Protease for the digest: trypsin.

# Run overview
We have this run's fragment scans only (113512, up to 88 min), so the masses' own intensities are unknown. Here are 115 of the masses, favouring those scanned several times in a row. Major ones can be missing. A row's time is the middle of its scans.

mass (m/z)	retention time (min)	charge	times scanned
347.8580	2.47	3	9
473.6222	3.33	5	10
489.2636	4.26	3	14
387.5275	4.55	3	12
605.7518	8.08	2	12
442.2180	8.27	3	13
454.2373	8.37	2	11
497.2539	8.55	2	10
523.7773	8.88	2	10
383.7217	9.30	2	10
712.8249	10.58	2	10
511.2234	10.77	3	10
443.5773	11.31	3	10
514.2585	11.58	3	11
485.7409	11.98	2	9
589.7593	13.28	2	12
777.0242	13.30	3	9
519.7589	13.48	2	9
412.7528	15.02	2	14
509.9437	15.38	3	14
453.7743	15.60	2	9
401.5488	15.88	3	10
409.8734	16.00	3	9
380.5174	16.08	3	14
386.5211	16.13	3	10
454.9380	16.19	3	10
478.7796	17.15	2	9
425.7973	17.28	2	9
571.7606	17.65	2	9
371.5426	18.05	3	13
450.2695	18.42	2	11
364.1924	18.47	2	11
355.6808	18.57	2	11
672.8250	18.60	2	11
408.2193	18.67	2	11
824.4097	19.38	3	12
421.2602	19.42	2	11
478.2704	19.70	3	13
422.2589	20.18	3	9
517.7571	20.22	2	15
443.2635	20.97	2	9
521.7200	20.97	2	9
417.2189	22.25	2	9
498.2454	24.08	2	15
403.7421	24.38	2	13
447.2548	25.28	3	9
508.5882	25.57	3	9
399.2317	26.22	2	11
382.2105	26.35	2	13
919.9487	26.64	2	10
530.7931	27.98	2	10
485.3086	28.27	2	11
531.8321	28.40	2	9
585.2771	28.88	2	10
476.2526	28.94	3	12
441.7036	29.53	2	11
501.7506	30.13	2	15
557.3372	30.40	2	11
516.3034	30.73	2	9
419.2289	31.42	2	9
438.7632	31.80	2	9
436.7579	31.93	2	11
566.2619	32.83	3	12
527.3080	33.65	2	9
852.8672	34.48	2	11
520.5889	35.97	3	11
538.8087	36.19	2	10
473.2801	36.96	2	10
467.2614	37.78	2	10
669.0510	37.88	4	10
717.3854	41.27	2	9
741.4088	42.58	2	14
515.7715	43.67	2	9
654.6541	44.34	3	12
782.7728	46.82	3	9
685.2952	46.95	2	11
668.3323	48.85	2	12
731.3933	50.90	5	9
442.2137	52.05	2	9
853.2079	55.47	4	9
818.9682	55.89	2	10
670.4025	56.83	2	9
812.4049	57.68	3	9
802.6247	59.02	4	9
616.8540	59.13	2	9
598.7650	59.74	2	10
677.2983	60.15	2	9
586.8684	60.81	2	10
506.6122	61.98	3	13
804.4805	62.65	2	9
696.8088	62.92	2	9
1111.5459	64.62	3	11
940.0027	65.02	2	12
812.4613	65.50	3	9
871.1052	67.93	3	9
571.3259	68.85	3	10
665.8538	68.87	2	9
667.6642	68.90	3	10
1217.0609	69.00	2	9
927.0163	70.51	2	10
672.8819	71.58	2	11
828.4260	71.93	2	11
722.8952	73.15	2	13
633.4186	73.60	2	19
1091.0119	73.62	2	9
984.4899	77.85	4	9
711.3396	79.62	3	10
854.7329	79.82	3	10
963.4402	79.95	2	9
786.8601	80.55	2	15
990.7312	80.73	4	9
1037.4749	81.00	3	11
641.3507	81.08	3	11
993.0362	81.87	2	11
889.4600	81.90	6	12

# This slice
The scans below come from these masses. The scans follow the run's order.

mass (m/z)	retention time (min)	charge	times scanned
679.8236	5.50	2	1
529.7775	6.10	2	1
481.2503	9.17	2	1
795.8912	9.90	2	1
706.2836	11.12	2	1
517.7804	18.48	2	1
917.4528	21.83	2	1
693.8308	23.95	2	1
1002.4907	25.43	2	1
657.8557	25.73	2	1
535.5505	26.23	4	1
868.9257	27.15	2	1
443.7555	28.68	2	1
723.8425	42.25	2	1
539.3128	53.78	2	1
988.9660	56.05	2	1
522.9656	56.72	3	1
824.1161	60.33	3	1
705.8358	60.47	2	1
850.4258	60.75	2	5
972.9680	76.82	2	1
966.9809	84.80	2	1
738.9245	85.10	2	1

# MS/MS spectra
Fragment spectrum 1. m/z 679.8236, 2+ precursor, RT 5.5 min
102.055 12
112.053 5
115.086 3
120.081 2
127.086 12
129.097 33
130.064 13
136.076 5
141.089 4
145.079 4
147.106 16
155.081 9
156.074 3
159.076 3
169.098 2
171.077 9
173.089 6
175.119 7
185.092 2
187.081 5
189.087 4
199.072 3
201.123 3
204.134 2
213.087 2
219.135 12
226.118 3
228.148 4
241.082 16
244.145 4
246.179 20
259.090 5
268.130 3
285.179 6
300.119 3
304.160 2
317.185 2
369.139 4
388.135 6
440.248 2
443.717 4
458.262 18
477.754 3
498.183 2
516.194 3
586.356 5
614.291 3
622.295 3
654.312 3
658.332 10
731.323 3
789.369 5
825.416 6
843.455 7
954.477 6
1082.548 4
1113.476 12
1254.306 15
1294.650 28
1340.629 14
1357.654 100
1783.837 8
Peaks accounted for: 102.055: a1; 241.082: b2-H2O; 246.179: y2; 259.090: b2; 388.135: b3; 440.248: y4-H2O; 458.262: y4; 477.754: y8-NH3^2+; 498.183: b4-H2O; 516.194: b4; 586.356: y5; 843.455: y7; 954.477: y8-NH3; 1082.548: y9-H2O; 1113.476: b9
Best candidate: [+42.0106]-SEEQEQKPDVK
Match confidence: 99%
Other possibilities: n/a

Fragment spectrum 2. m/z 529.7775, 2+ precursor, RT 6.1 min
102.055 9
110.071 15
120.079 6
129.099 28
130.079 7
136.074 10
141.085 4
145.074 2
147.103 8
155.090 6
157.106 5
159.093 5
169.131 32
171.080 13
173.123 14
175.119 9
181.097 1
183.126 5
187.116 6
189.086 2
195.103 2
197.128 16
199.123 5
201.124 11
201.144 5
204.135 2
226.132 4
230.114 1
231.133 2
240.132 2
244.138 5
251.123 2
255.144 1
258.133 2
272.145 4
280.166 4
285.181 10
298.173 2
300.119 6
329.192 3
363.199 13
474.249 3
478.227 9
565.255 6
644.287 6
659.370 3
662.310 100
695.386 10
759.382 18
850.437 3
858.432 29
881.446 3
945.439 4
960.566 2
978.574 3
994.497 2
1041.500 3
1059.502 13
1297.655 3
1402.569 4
Peaks accounted for: 175.119: y1; 201.124: b2; 280.166: b3-H2O; 298.173: b3; 300.119: internal PSD; 363.199: y3; 478.227: y4; 565.255: y5; 662.310: y6; 858.432: y8
Best candidate: VTPVPSDSTR
Match confidence: 99%
Other possibilities: n/a

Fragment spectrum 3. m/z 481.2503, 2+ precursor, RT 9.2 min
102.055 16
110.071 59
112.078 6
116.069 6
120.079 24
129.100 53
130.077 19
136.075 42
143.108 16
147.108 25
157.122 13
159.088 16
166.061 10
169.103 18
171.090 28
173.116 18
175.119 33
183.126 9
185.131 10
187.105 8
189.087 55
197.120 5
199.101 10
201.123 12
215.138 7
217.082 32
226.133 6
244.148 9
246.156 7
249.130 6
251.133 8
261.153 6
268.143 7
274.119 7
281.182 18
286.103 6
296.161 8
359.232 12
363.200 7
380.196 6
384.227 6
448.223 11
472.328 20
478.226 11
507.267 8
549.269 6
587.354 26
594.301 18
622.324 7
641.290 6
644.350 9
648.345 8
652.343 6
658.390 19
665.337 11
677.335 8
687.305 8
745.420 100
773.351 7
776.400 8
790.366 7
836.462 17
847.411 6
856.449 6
Peaks accounted for: 102.055: E immonium; 175.119: y1; 189.087: a2; 217.082: b2; 246.156: y2; 286.103: b3-H2O; 472.328: y4; 587.354: y5; 658.390: y6; 745.420: y7; 856.449: y8-H2O
Best candidate: SESADLIAR
Match confidence: 99%
Other possibilities: n/a

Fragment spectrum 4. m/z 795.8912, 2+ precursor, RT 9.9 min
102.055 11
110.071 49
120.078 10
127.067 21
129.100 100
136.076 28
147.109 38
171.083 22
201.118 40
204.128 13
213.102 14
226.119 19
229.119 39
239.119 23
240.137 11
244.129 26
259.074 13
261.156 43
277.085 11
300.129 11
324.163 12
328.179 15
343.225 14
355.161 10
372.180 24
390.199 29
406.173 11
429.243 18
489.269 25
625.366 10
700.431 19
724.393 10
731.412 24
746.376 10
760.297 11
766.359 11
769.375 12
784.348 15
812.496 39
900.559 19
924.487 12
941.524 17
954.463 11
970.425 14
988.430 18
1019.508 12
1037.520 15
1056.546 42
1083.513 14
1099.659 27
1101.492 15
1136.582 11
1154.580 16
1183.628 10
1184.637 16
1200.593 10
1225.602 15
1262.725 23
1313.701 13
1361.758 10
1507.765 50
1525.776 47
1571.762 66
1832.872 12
Peaks accounted for: 102.055: a1; 244.129: y2-NH3; 259.074: b2-H2O; 261.156: y2; 277.085: b2; 390.199: y3; 489.269: y4; 812.496: y7; 924.487: y8-NH3; 941.524: y8; 970.425: b8-H2O; 988.430: b8; 1037.520: b9-CH4SO; 1056.546: y9; 1083.513: b9-H2O; 1101.492: b9; 1136.582: b10-CH4SO; 1184.637: y10; 1200.593: b10; 1313.701: y11
Best candidate: EM[+15.9949]EKDEPLLVENK with an M+1 precursor
Match confidence: 99%
Other possibilities: n/a

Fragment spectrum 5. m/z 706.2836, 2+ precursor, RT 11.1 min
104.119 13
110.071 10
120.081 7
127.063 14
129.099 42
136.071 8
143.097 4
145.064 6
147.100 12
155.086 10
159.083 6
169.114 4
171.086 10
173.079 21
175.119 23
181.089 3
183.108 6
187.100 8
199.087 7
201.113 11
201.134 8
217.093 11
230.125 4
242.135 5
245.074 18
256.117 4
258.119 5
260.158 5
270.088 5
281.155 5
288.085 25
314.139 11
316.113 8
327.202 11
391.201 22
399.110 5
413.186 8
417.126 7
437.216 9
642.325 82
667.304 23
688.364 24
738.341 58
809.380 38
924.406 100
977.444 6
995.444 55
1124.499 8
Peaks accounted for: 120.081: F immonium; 145.064: a2; 175.119: y1; 288.085: b3; 316.113: internal DEA; 399.110: b4-H2O; 417.126: b4; 437.216: y3; 667.304: y5; 738.341: y6; 809.380: y7; 924.406: y8; 995.444: y9
Best candidate: GDDEAN[+0.9840]AATEFDR
Match confidence: 99%
Other possibilities: n/a

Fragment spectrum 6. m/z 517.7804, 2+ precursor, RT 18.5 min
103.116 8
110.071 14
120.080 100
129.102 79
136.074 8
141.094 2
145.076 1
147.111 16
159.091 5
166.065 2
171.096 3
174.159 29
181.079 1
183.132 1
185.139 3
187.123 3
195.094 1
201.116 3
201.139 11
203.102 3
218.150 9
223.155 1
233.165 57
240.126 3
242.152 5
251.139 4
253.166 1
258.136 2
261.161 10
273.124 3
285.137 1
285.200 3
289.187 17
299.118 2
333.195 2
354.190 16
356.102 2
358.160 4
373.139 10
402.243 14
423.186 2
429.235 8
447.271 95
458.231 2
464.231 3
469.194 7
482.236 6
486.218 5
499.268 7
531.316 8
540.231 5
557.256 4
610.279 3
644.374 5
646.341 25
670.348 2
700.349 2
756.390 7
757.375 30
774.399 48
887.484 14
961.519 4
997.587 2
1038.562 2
Peaks accounted for: 120.080: F immonium; 129.102: y1-H2O; 147.111: y1; 218.150: y2; 233.165: a2; 242.152: internal LQ; 261.161: b2; 289.187: y3; 358.160: internal DEI; 373.139: internal QDE; 486.218: internal LQDE; 531.316: y5; 646.341: y6; 756.390: y7-H2O; 757.375: y7-NH3; 774.399: y7; 887.484: y8
Best candidate: FLQDEIAAK
Match confidence: 99%
Other possibilities: n/a

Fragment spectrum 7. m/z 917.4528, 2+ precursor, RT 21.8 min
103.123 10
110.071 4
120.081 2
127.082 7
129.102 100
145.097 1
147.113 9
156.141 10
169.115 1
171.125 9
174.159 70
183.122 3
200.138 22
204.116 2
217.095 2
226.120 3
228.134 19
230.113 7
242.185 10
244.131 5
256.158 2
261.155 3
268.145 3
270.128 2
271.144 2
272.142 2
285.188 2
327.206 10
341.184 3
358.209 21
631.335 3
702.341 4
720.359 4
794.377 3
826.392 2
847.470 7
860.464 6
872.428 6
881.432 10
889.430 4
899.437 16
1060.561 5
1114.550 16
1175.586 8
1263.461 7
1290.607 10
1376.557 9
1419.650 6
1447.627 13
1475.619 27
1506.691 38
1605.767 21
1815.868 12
Peaks accounted for: 200.138: a2; 228.134: b2; 327.206: b3; 631.335: y5; 794.377: y14-H2O^2+; 1060.561: y9; 1175.586: y10; 1290.607: y11; 1419.650: y12; 1506.691: y13; 1605.767: y14
Best candidate: NLVSEDDEATKEIVDR with an M+1 precursor
Match confidence: 90%
Other possibilities: n/a

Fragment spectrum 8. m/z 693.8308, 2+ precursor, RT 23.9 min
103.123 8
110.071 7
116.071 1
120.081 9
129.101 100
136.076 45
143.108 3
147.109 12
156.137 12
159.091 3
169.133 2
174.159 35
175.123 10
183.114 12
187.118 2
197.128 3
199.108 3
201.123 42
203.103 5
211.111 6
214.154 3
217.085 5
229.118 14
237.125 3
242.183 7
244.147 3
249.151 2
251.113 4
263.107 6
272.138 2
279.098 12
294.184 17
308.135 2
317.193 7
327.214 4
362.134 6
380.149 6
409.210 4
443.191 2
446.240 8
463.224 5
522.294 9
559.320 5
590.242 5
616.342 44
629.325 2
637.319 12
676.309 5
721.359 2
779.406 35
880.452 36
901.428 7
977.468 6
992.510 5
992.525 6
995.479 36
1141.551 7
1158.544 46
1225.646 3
Peaks accounted for: 136.076: Y immonium; 201.123: a2; 211.111: b2-H2O; 229.118: b2; 279.098: internal YD; 317.193: y3; 446.240: y4; 559.320: y5; 590.242: b5-H2O; 616.342: y6; 779.406: y7; 880.452: y8; 977.468: y9-H2O; 995.479: y9; 1158.544: y10
Best candidate: EVYDTYGLEAAR
Match confidence: 99%
Other possibilities: n/a

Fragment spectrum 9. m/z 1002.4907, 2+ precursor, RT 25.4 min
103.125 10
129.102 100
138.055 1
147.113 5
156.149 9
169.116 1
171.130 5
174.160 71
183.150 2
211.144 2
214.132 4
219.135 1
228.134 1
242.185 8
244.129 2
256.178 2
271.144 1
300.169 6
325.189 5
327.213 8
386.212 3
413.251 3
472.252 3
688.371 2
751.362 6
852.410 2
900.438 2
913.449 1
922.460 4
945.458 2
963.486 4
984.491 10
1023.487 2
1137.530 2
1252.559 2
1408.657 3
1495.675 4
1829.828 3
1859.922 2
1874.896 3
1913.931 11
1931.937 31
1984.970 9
Peaks accounted for: 129.102: y1-H2O; 147.113: y1; 183.150: a2; 211.144: b2; 244.129: y2-NH3; 325.189: b3; 751.362: y6; 852.410: y7; 945.458: y18-NH3^2+; 963.486: b10-H2O; 1023.487: y9; 1137.530: y10; 1252.559: y11; 1408.657: y13; 1495.675: y14
Best candidate: PLNLASGVDNGNTPYETNK
Match confidence: 90%
Other possibilities: n/a

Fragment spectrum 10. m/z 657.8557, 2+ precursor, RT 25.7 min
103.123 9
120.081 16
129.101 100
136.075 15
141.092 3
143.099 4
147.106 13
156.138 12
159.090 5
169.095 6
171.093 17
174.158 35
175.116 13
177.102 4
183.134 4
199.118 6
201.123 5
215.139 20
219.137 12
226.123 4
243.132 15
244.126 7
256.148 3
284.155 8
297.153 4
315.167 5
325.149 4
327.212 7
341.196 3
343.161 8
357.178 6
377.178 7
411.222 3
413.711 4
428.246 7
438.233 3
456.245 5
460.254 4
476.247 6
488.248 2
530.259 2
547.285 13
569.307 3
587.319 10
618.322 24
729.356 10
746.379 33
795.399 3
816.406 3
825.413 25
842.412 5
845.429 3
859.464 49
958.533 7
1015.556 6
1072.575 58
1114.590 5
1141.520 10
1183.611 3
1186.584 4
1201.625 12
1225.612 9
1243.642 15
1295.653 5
Peaks accounted for: 215.139: a2; 243.132: b2; 343.161: internal EGGV; 357.178: b4; 377.178: y3; 438.233: b5-H2O; 456.245: b5; 476.247: y4; 530.259: y5-NH3; 547.285: y5; 618.322: y6; 729.356: y7-NH3; 746.379: y7; 859.464: y8; 958.533: y9; 1015.556: y10; 1072.575: y11; 1183.611: y12-H2O; 1201.625: y12
Best candidate: IEGGVLQAAVSDR
Match confidence: 99%
Other possibilities: n/a

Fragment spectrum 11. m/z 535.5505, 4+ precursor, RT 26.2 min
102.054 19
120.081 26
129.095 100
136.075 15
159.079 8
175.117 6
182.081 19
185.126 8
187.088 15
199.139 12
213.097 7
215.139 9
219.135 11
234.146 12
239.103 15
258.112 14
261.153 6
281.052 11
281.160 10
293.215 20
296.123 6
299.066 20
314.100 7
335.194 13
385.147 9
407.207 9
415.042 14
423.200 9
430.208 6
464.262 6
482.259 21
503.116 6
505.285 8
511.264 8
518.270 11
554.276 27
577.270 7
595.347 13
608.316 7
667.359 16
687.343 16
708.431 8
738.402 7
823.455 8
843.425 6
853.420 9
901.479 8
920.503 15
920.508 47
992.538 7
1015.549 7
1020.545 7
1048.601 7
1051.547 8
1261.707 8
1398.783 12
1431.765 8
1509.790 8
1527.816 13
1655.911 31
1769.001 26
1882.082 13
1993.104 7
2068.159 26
Peaks accounted for: 102.054: E immonium; 120.081: F immonium; 234.146: y2; 258.112: b3; 335.194: y3; 482.259: y4; 595.347: y5; 708.431: y6; 823.455: y7; 920.508: y8; 1048.601: y9; 1261.707: y11; 1398.783: y12; 1431.765: b13; 1509.790: y13-H2O; 1527.816: y13; 1655.911: y14; 1769.001: y15; 1882.082: y16; 1993.104: b18; 2068.159: y18
Best candidate: AGELLKEHNVKPDILFTSK
Match confidence: 99%
Other possibilities: n/a

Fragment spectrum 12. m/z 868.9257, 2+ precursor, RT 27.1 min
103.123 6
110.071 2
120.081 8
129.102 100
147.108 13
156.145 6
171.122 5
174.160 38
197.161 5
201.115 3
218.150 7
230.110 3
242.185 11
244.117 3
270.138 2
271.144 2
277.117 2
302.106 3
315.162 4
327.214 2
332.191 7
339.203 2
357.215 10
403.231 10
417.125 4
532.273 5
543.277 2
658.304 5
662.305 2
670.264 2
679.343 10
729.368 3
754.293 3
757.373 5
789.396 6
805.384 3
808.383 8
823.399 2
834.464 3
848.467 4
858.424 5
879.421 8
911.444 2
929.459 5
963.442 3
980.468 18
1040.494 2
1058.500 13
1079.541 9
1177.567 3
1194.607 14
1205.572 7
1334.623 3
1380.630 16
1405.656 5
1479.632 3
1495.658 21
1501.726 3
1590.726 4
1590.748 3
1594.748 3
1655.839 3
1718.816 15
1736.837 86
Peaks accounted for: 120.081: F immonium; 129.102: y1-H2O; 218.150: y2; 242.185: b2; 315.162: y3-NH3; 332.191: y3; 339.203: b3-H2O; 357.215: b3; 403.231: y4; 417.125: internal S[+27.9949]GED; 532.273: y5; 543.277: b5; 658.304: b6; 662.305: y12^2+; 679.343: y6; 757.373: b7; 808.383: y7; 858.424: b8; 879.421: y8; 911.444: b9-H2O; 929.459: b9; 963.442: y9-NH3; 980.468: y9; 1040.494: b10-H2O; 1058.500: b10; 1079.541: y10; 1177.567: a11; 1205.572: b11; 1334.623: b12; 1380.630: y13; 1405.656: b13; 1495.658: y14; 1590.726: b15; 1736.837: parent
Best candidate: KLS[+27.9949]GEDVTAEFEANAK
Match confidence: 90%
Other possibilities: n/a

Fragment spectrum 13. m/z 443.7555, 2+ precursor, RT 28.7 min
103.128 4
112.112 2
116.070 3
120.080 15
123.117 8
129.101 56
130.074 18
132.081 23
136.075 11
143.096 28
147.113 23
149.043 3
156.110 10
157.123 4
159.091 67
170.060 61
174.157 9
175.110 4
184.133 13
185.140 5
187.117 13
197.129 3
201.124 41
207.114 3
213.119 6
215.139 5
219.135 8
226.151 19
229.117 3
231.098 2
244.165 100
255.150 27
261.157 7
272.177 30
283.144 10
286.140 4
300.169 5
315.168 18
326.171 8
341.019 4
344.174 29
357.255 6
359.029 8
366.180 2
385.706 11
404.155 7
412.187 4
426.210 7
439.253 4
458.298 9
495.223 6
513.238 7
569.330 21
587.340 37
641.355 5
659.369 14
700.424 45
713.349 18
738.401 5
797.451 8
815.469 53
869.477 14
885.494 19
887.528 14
Peaks accounted for: 129.101: y1-H2O; 147.113: y1; 159.091: W immonium; 244.165: y2; 272.177: a2; 300.169: b2; 357.255: y3; 458.298: y4; 569.330: y5-H2O; 587.340: y5; 700.424: y6
Best candidate: WLETLPK
Match confidence: 99%
Other possibilities: n/a

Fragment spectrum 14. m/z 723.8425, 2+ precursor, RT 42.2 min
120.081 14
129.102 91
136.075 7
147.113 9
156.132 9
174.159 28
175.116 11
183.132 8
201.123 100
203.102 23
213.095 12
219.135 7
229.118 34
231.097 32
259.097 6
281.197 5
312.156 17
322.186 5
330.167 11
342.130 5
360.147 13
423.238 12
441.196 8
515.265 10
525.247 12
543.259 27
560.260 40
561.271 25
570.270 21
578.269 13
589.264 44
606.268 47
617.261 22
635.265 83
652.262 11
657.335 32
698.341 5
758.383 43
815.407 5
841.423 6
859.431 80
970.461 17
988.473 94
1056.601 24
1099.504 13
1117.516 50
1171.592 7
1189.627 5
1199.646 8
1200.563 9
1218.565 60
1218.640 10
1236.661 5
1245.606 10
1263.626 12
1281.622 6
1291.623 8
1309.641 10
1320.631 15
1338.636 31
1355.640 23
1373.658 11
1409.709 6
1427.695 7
Peaks accounted for: 120.081: F immonium; 201.123: a2; 203.102: internal TT; 229.118: b2; 231.097: internal TE; 312.156: b3-H2O; 322.186: y2; 330.167: b3; 423.238: y3; 441.196: b4-H2O; 657.335: y5; 758.383: y6; 841.423: y7-H2O; 859.431: y7; 970.461: y8-H2O; 988.473: y8; 1099.504: y9-H2O; 1117.516: y9; 1200.563: y10-H2O; 1218.565: y10
Best candidate: DITEETTSFTFR
Match confidence: 99%
Other possibilities: n/a

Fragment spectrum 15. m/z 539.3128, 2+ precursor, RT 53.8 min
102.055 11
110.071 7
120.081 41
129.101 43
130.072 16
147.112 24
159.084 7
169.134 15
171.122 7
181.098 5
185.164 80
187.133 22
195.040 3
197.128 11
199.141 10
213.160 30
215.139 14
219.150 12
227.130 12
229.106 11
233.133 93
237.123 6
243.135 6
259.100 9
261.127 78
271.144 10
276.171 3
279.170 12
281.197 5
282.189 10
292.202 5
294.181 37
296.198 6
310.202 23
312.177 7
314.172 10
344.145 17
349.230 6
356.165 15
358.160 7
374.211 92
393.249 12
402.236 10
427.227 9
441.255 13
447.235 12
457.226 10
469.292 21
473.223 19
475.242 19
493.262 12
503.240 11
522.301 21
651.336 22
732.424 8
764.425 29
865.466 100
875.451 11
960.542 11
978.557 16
Peaks accounted for: 102.055: E immonium; 120.081: F immonium; 129.101: y1-H2O; 147.112: y1; 185.164: a2; 213.160: b2; 276.171: y2-H2O; 294.181: y2; 296.198: b3-H2O; 358.160: internal EEV; 393.249: y3; 473.223: internal TLEE; 522.301: y4; 651.336: y5; 764.425: y6; 865.466: y7; 960.542: y8-H2O; 978.557: y8
Best candidate: VLTLEEVFK
Match confidence: 99%
Other possibilities: n/a

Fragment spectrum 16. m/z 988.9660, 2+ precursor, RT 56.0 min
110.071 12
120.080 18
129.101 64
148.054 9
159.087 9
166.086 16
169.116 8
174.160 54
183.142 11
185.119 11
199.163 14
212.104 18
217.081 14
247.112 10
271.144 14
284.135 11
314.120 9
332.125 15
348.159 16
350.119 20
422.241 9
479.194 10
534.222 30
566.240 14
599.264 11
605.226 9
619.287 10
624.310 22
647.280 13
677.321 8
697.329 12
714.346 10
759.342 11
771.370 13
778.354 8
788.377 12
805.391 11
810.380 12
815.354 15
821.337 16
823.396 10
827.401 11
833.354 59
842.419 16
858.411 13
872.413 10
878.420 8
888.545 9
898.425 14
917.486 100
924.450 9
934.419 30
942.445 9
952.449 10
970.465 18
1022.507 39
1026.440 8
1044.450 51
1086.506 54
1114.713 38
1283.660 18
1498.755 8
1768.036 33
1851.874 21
Peaks accounted for: 110.071: H immonium; 120.080: F immonium; 247.112: b2; 348.159: b3; 479.194: b4; 624.310: y6; 714.346: b7-CH4SO; 778.354: b7; 842.419: y8; 970.465: b9-H2O; 1022.507: y10-CH4SO; 1086.506: y10; 1498.755: y14
Best candidate: VM[+15.9949]TMGELLPM[+15.9949]AFGPSHLN
Match confidence: 85%
Other possibilities: n/a

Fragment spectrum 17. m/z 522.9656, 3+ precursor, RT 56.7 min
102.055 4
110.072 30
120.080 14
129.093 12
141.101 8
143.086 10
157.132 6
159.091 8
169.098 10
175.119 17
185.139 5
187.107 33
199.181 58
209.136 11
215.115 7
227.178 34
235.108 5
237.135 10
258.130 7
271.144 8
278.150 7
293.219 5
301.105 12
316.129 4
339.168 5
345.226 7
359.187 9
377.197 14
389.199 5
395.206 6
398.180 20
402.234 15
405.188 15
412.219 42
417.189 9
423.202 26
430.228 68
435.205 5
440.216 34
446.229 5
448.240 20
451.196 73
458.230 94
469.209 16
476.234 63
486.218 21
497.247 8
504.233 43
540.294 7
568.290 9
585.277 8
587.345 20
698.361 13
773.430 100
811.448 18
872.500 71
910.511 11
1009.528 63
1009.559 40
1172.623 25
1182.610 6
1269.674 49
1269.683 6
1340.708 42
Peaks accounted for: 102.055: E immonium; 110.072: H immonium; 159.091: W immonium; 175.119: y1; 199.181: a2; 215.115: y2-NH3; 227.178: b2; 345.226: y3; 398.180: internal PYH; 497.247: internal PYHV; 587.345: y5; 773.430: y6; 872.500: y7; 1009.559: y8; 1172.623: y9; 1269.674: y10; 1340.708: y11
Best candidate: ILAPYHVWEILGR
Match confidence: 99%
Other possibilities: n/a

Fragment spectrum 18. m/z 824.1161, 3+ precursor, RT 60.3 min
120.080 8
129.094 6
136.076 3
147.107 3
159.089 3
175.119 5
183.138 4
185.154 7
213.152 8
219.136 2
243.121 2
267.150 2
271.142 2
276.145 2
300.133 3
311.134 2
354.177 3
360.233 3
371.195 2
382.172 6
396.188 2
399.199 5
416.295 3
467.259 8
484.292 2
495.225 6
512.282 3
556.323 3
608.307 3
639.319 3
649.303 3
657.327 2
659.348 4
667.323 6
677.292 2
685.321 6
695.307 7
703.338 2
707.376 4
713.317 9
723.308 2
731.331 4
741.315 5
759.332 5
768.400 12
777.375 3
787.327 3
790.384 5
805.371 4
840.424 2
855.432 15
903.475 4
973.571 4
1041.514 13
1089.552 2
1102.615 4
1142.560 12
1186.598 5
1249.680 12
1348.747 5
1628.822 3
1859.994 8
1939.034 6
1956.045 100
Peaks accounted for: no ion series assigned
Best candidate: no confident match

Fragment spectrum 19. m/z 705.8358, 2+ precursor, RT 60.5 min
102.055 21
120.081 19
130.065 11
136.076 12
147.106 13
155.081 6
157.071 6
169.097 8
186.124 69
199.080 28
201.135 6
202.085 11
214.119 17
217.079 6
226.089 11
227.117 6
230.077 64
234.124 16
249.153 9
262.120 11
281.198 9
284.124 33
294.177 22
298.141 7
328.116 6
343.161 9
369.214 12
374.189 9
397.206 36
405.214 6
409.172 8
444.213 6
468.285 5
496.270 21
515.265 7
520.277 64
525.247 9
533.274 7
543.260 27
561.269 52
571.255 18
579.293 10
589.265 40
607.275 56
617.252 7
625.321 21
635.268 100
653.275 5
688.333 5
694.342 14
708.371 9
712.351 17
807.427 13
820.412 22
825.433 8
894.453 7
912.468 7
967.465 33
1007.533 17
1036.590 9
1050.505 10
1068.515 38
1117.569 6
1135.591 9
Peaks accounted for: 102.055: E immonium; 120.081: F immonium; 202.085: a2; 230.077: b2; 294.177: y2; 343.161: b3; 405.214: y3-H2O; 444.213: b4; 520.277: y4; 967.465: y7; 1050.505: y8-H2O; 1068.515: y8
Best candidate: DNLTFNWPEFK
Match confidence: 99%
Other possibilities: n/a

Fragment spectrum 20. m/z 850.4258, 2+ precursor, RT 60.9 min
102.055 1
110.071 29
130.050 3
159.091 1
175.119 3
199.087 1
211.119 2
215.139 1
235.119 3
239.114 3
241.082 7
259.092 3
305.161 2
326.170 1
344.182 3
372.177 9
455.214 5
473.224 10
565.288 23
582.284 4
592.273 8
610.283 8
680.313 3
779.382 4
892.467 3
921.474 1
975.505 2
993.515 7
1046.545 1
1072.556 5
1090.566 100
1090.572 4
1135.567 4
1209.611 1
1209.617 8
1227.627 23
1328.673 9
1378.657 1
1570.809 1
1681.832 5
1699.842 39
Peaks accounted for: 102.055: a1; 110.071: H immonium; 130.050: b1; 159.091: W immonium; 175.119: y1; 211.119: internal TH-CO; 215.139: internal LT; 235.119: internal HP; 239.114: internal TH; 241.082: b2-H2O; 259.092: b2; 305.161: y2-NH3; 344.182: a3; 372.177: b3; 455.214: b4-H2O; 473.224: b4; 565.288: y4; 582.284: a5; 592.273: b5-H2O; 610.283: b5; 680.313: y5; 779.382: y6; 892.467: y7; 921.474: b8; 975.505: y8-H2O; 993.515: y8; 1072.556: y9-H2O; 1090.566: y9; 1135.567: b10; 1209.617: y10-H2O; 1227.627: y10; 1328.673: y11; 1378.657: b12; 1570.809: y13; 1699.842: parent
Best candidate: [+42.0106]-SELTHPTIVDGWFR
Match confidence: 99%
Other possibilities: n/a

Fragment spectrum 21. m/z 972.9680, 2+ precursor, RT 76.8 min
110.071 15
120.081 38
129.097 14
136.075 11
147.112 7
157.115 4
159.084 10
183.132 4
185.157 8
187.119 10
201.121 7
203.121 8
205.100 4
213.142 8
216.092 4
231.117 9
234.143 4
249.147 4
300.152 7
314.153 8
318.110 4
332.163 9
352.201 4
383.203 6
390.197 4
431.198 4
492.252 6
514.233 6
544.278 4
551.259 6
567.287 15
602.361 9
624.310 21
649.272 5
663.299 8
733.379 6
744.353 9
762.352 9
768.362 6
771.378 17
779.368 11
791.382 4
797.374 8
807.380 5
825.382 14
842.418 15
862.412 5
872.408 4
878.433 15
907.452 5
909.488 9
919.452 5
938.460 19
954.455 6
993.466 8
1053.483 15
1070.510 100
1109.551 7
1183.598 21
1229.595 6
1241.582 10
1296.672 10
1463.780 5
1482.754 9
Peaks accounted for: 110.071: H immonium; 120.081: F immonium; 203.121: a2; 231.117: b2; 314.153: b3-H2O; 318.110: internal MGE; 332.163: b3; 383.203: y3; 431.198: internal MGEL; 567.287: y5; 624.310: y6; 649.272: b6; 744.353: b7-H2O; 762.352: b7; 771.378: y7; 807.380: y15^2+; 825.382: y8-NH3; 842.418: y8; 1053.483: y10-NH3; 1070.510: y10; 1183.598: y11; 1296.672: y12; 1482.754: y14
Best candidate: VMTMGELLPMAFGPSHLN
Match confidence: 99%
Other possibilities: n/a

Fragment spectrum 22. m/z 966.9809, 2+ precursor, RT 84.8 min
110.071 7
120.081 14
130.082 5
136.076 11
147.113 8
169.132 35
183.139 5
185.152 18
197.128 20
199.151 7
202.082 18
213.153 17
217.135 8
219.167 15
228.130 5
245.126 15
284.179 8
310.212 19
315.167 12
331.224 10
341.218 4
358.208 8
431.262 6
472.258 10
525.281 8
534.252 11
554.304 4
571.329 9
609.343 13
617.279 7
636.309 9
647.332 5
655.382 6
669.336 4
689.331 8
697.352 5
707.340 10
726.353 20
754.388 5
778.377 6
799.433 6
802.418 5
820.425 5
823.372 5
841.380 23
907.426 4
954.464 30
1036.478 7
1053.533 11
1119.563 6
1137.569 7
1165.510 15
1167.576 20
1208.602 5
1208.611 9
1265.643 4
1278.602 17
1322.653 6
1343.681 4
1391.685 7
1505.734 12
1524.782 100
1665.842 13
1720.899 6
Peaks accounted for: 147.113: y1; 202.082: b2; 315.167: b3; 534.252: y5; 647.332: y6; 655.382: b6; 778.377: y7; 907.426: y8; 1036.478: y9; 1137.569: b10-H2O; 1165.510: y10; 1278.602: y11; 1391.685: y12; 1505.734: y13
Best candidate: SNILNLIEEEMLSANDK
Match confidence: 99%
Other possibilities: n/a

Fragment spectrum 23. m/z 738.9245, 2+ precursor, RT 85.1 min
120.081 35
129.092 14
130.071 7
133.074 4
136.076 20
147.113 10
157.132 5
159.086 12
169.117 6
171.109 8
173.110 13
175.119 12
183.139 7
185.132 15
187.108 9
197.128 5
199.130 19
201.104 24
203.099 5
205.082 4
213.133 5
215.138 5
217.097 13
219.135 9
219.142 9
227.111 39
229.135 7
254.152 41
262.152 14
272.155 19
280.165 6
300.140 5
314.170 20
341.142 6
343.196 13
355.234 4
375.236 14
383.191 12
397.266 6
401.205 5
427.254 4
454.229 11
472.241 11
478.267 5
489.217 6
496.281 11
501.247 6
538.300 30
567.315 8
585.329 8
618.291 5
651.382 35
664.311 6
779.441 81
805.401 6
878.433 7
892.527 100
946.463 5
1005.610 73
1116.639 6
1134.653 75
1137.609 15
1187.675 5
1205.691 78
Peaks accounted for: 136.076: Y immonium; 175.119: y1; 254.152: b3-H2O; 262.152: y2; 314.170: internal IAE; 343.196: b4; 355.234: internal LIQ; 375.236: y3; 401.205: internal SIAE; 427.254: internal IAEL; 454.229: b5-H2O; 472.241: b5; 538.300: y4; 567.315: b6-H2O; 585.329: b6; 651.382: y5; 779.441: y6; 892.527: y7; 1005.610: y8; 1116.639: y9-H2O; 1134.653: y9; 1187.675: y10-H2O; 1205.691: y10
Best candidate: ASIAELIQLYISR
Match confidence: 99%
Other possibilities: n/a

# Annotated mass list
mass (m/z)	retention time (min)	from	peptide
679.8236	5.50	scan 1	[+42.0106]-SEEQEQKPDVK
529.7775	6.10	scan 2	VTPVPSDSTR
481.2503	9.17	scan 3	SESADLIAR
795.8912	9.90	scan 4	EM[+15.9949]EKDEPLLVENK with an M+1 precursor
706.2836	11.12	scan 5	GDDEAN[+0.9840]AATEFDR
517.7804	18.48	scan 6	FLQDEIAAK
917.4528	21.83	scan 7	NLVSEDDEATKEIVDR with an M+1 precursor
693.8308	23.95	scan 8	EVYDTYGLEAAR
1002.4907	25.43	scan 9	PLNLASGVDNGNTPYETNK
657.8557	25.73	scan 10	IEGGVLQAAVSDR
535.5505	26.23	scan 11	AGELLKEHNVKPDILFTSK
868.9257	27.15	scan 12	KLS[+27.9949]GEDVTAEFEANAK
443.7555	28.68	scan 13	WLETLPK
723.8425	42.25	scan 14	DITEETTSFTFR
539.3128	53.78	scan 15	VLTLEEVFK
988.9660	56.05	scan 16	VM[+15.9949]TMGELLPM[+15.9949]AFGPSHLN
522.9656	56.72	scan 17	ILAPYHVWEILGR
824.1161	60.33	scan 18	unlabelled
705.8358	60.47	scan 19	DNLTFNWPEFK
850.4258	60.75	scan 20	[+42.0106]-SELTHPTIVDGWFR
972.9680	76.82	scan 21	VMTMGELLPMAFGPSHLN
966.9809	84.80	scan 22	SNILNLIEEEMLSANDK
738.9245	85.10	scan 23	ASIAELIQLYISR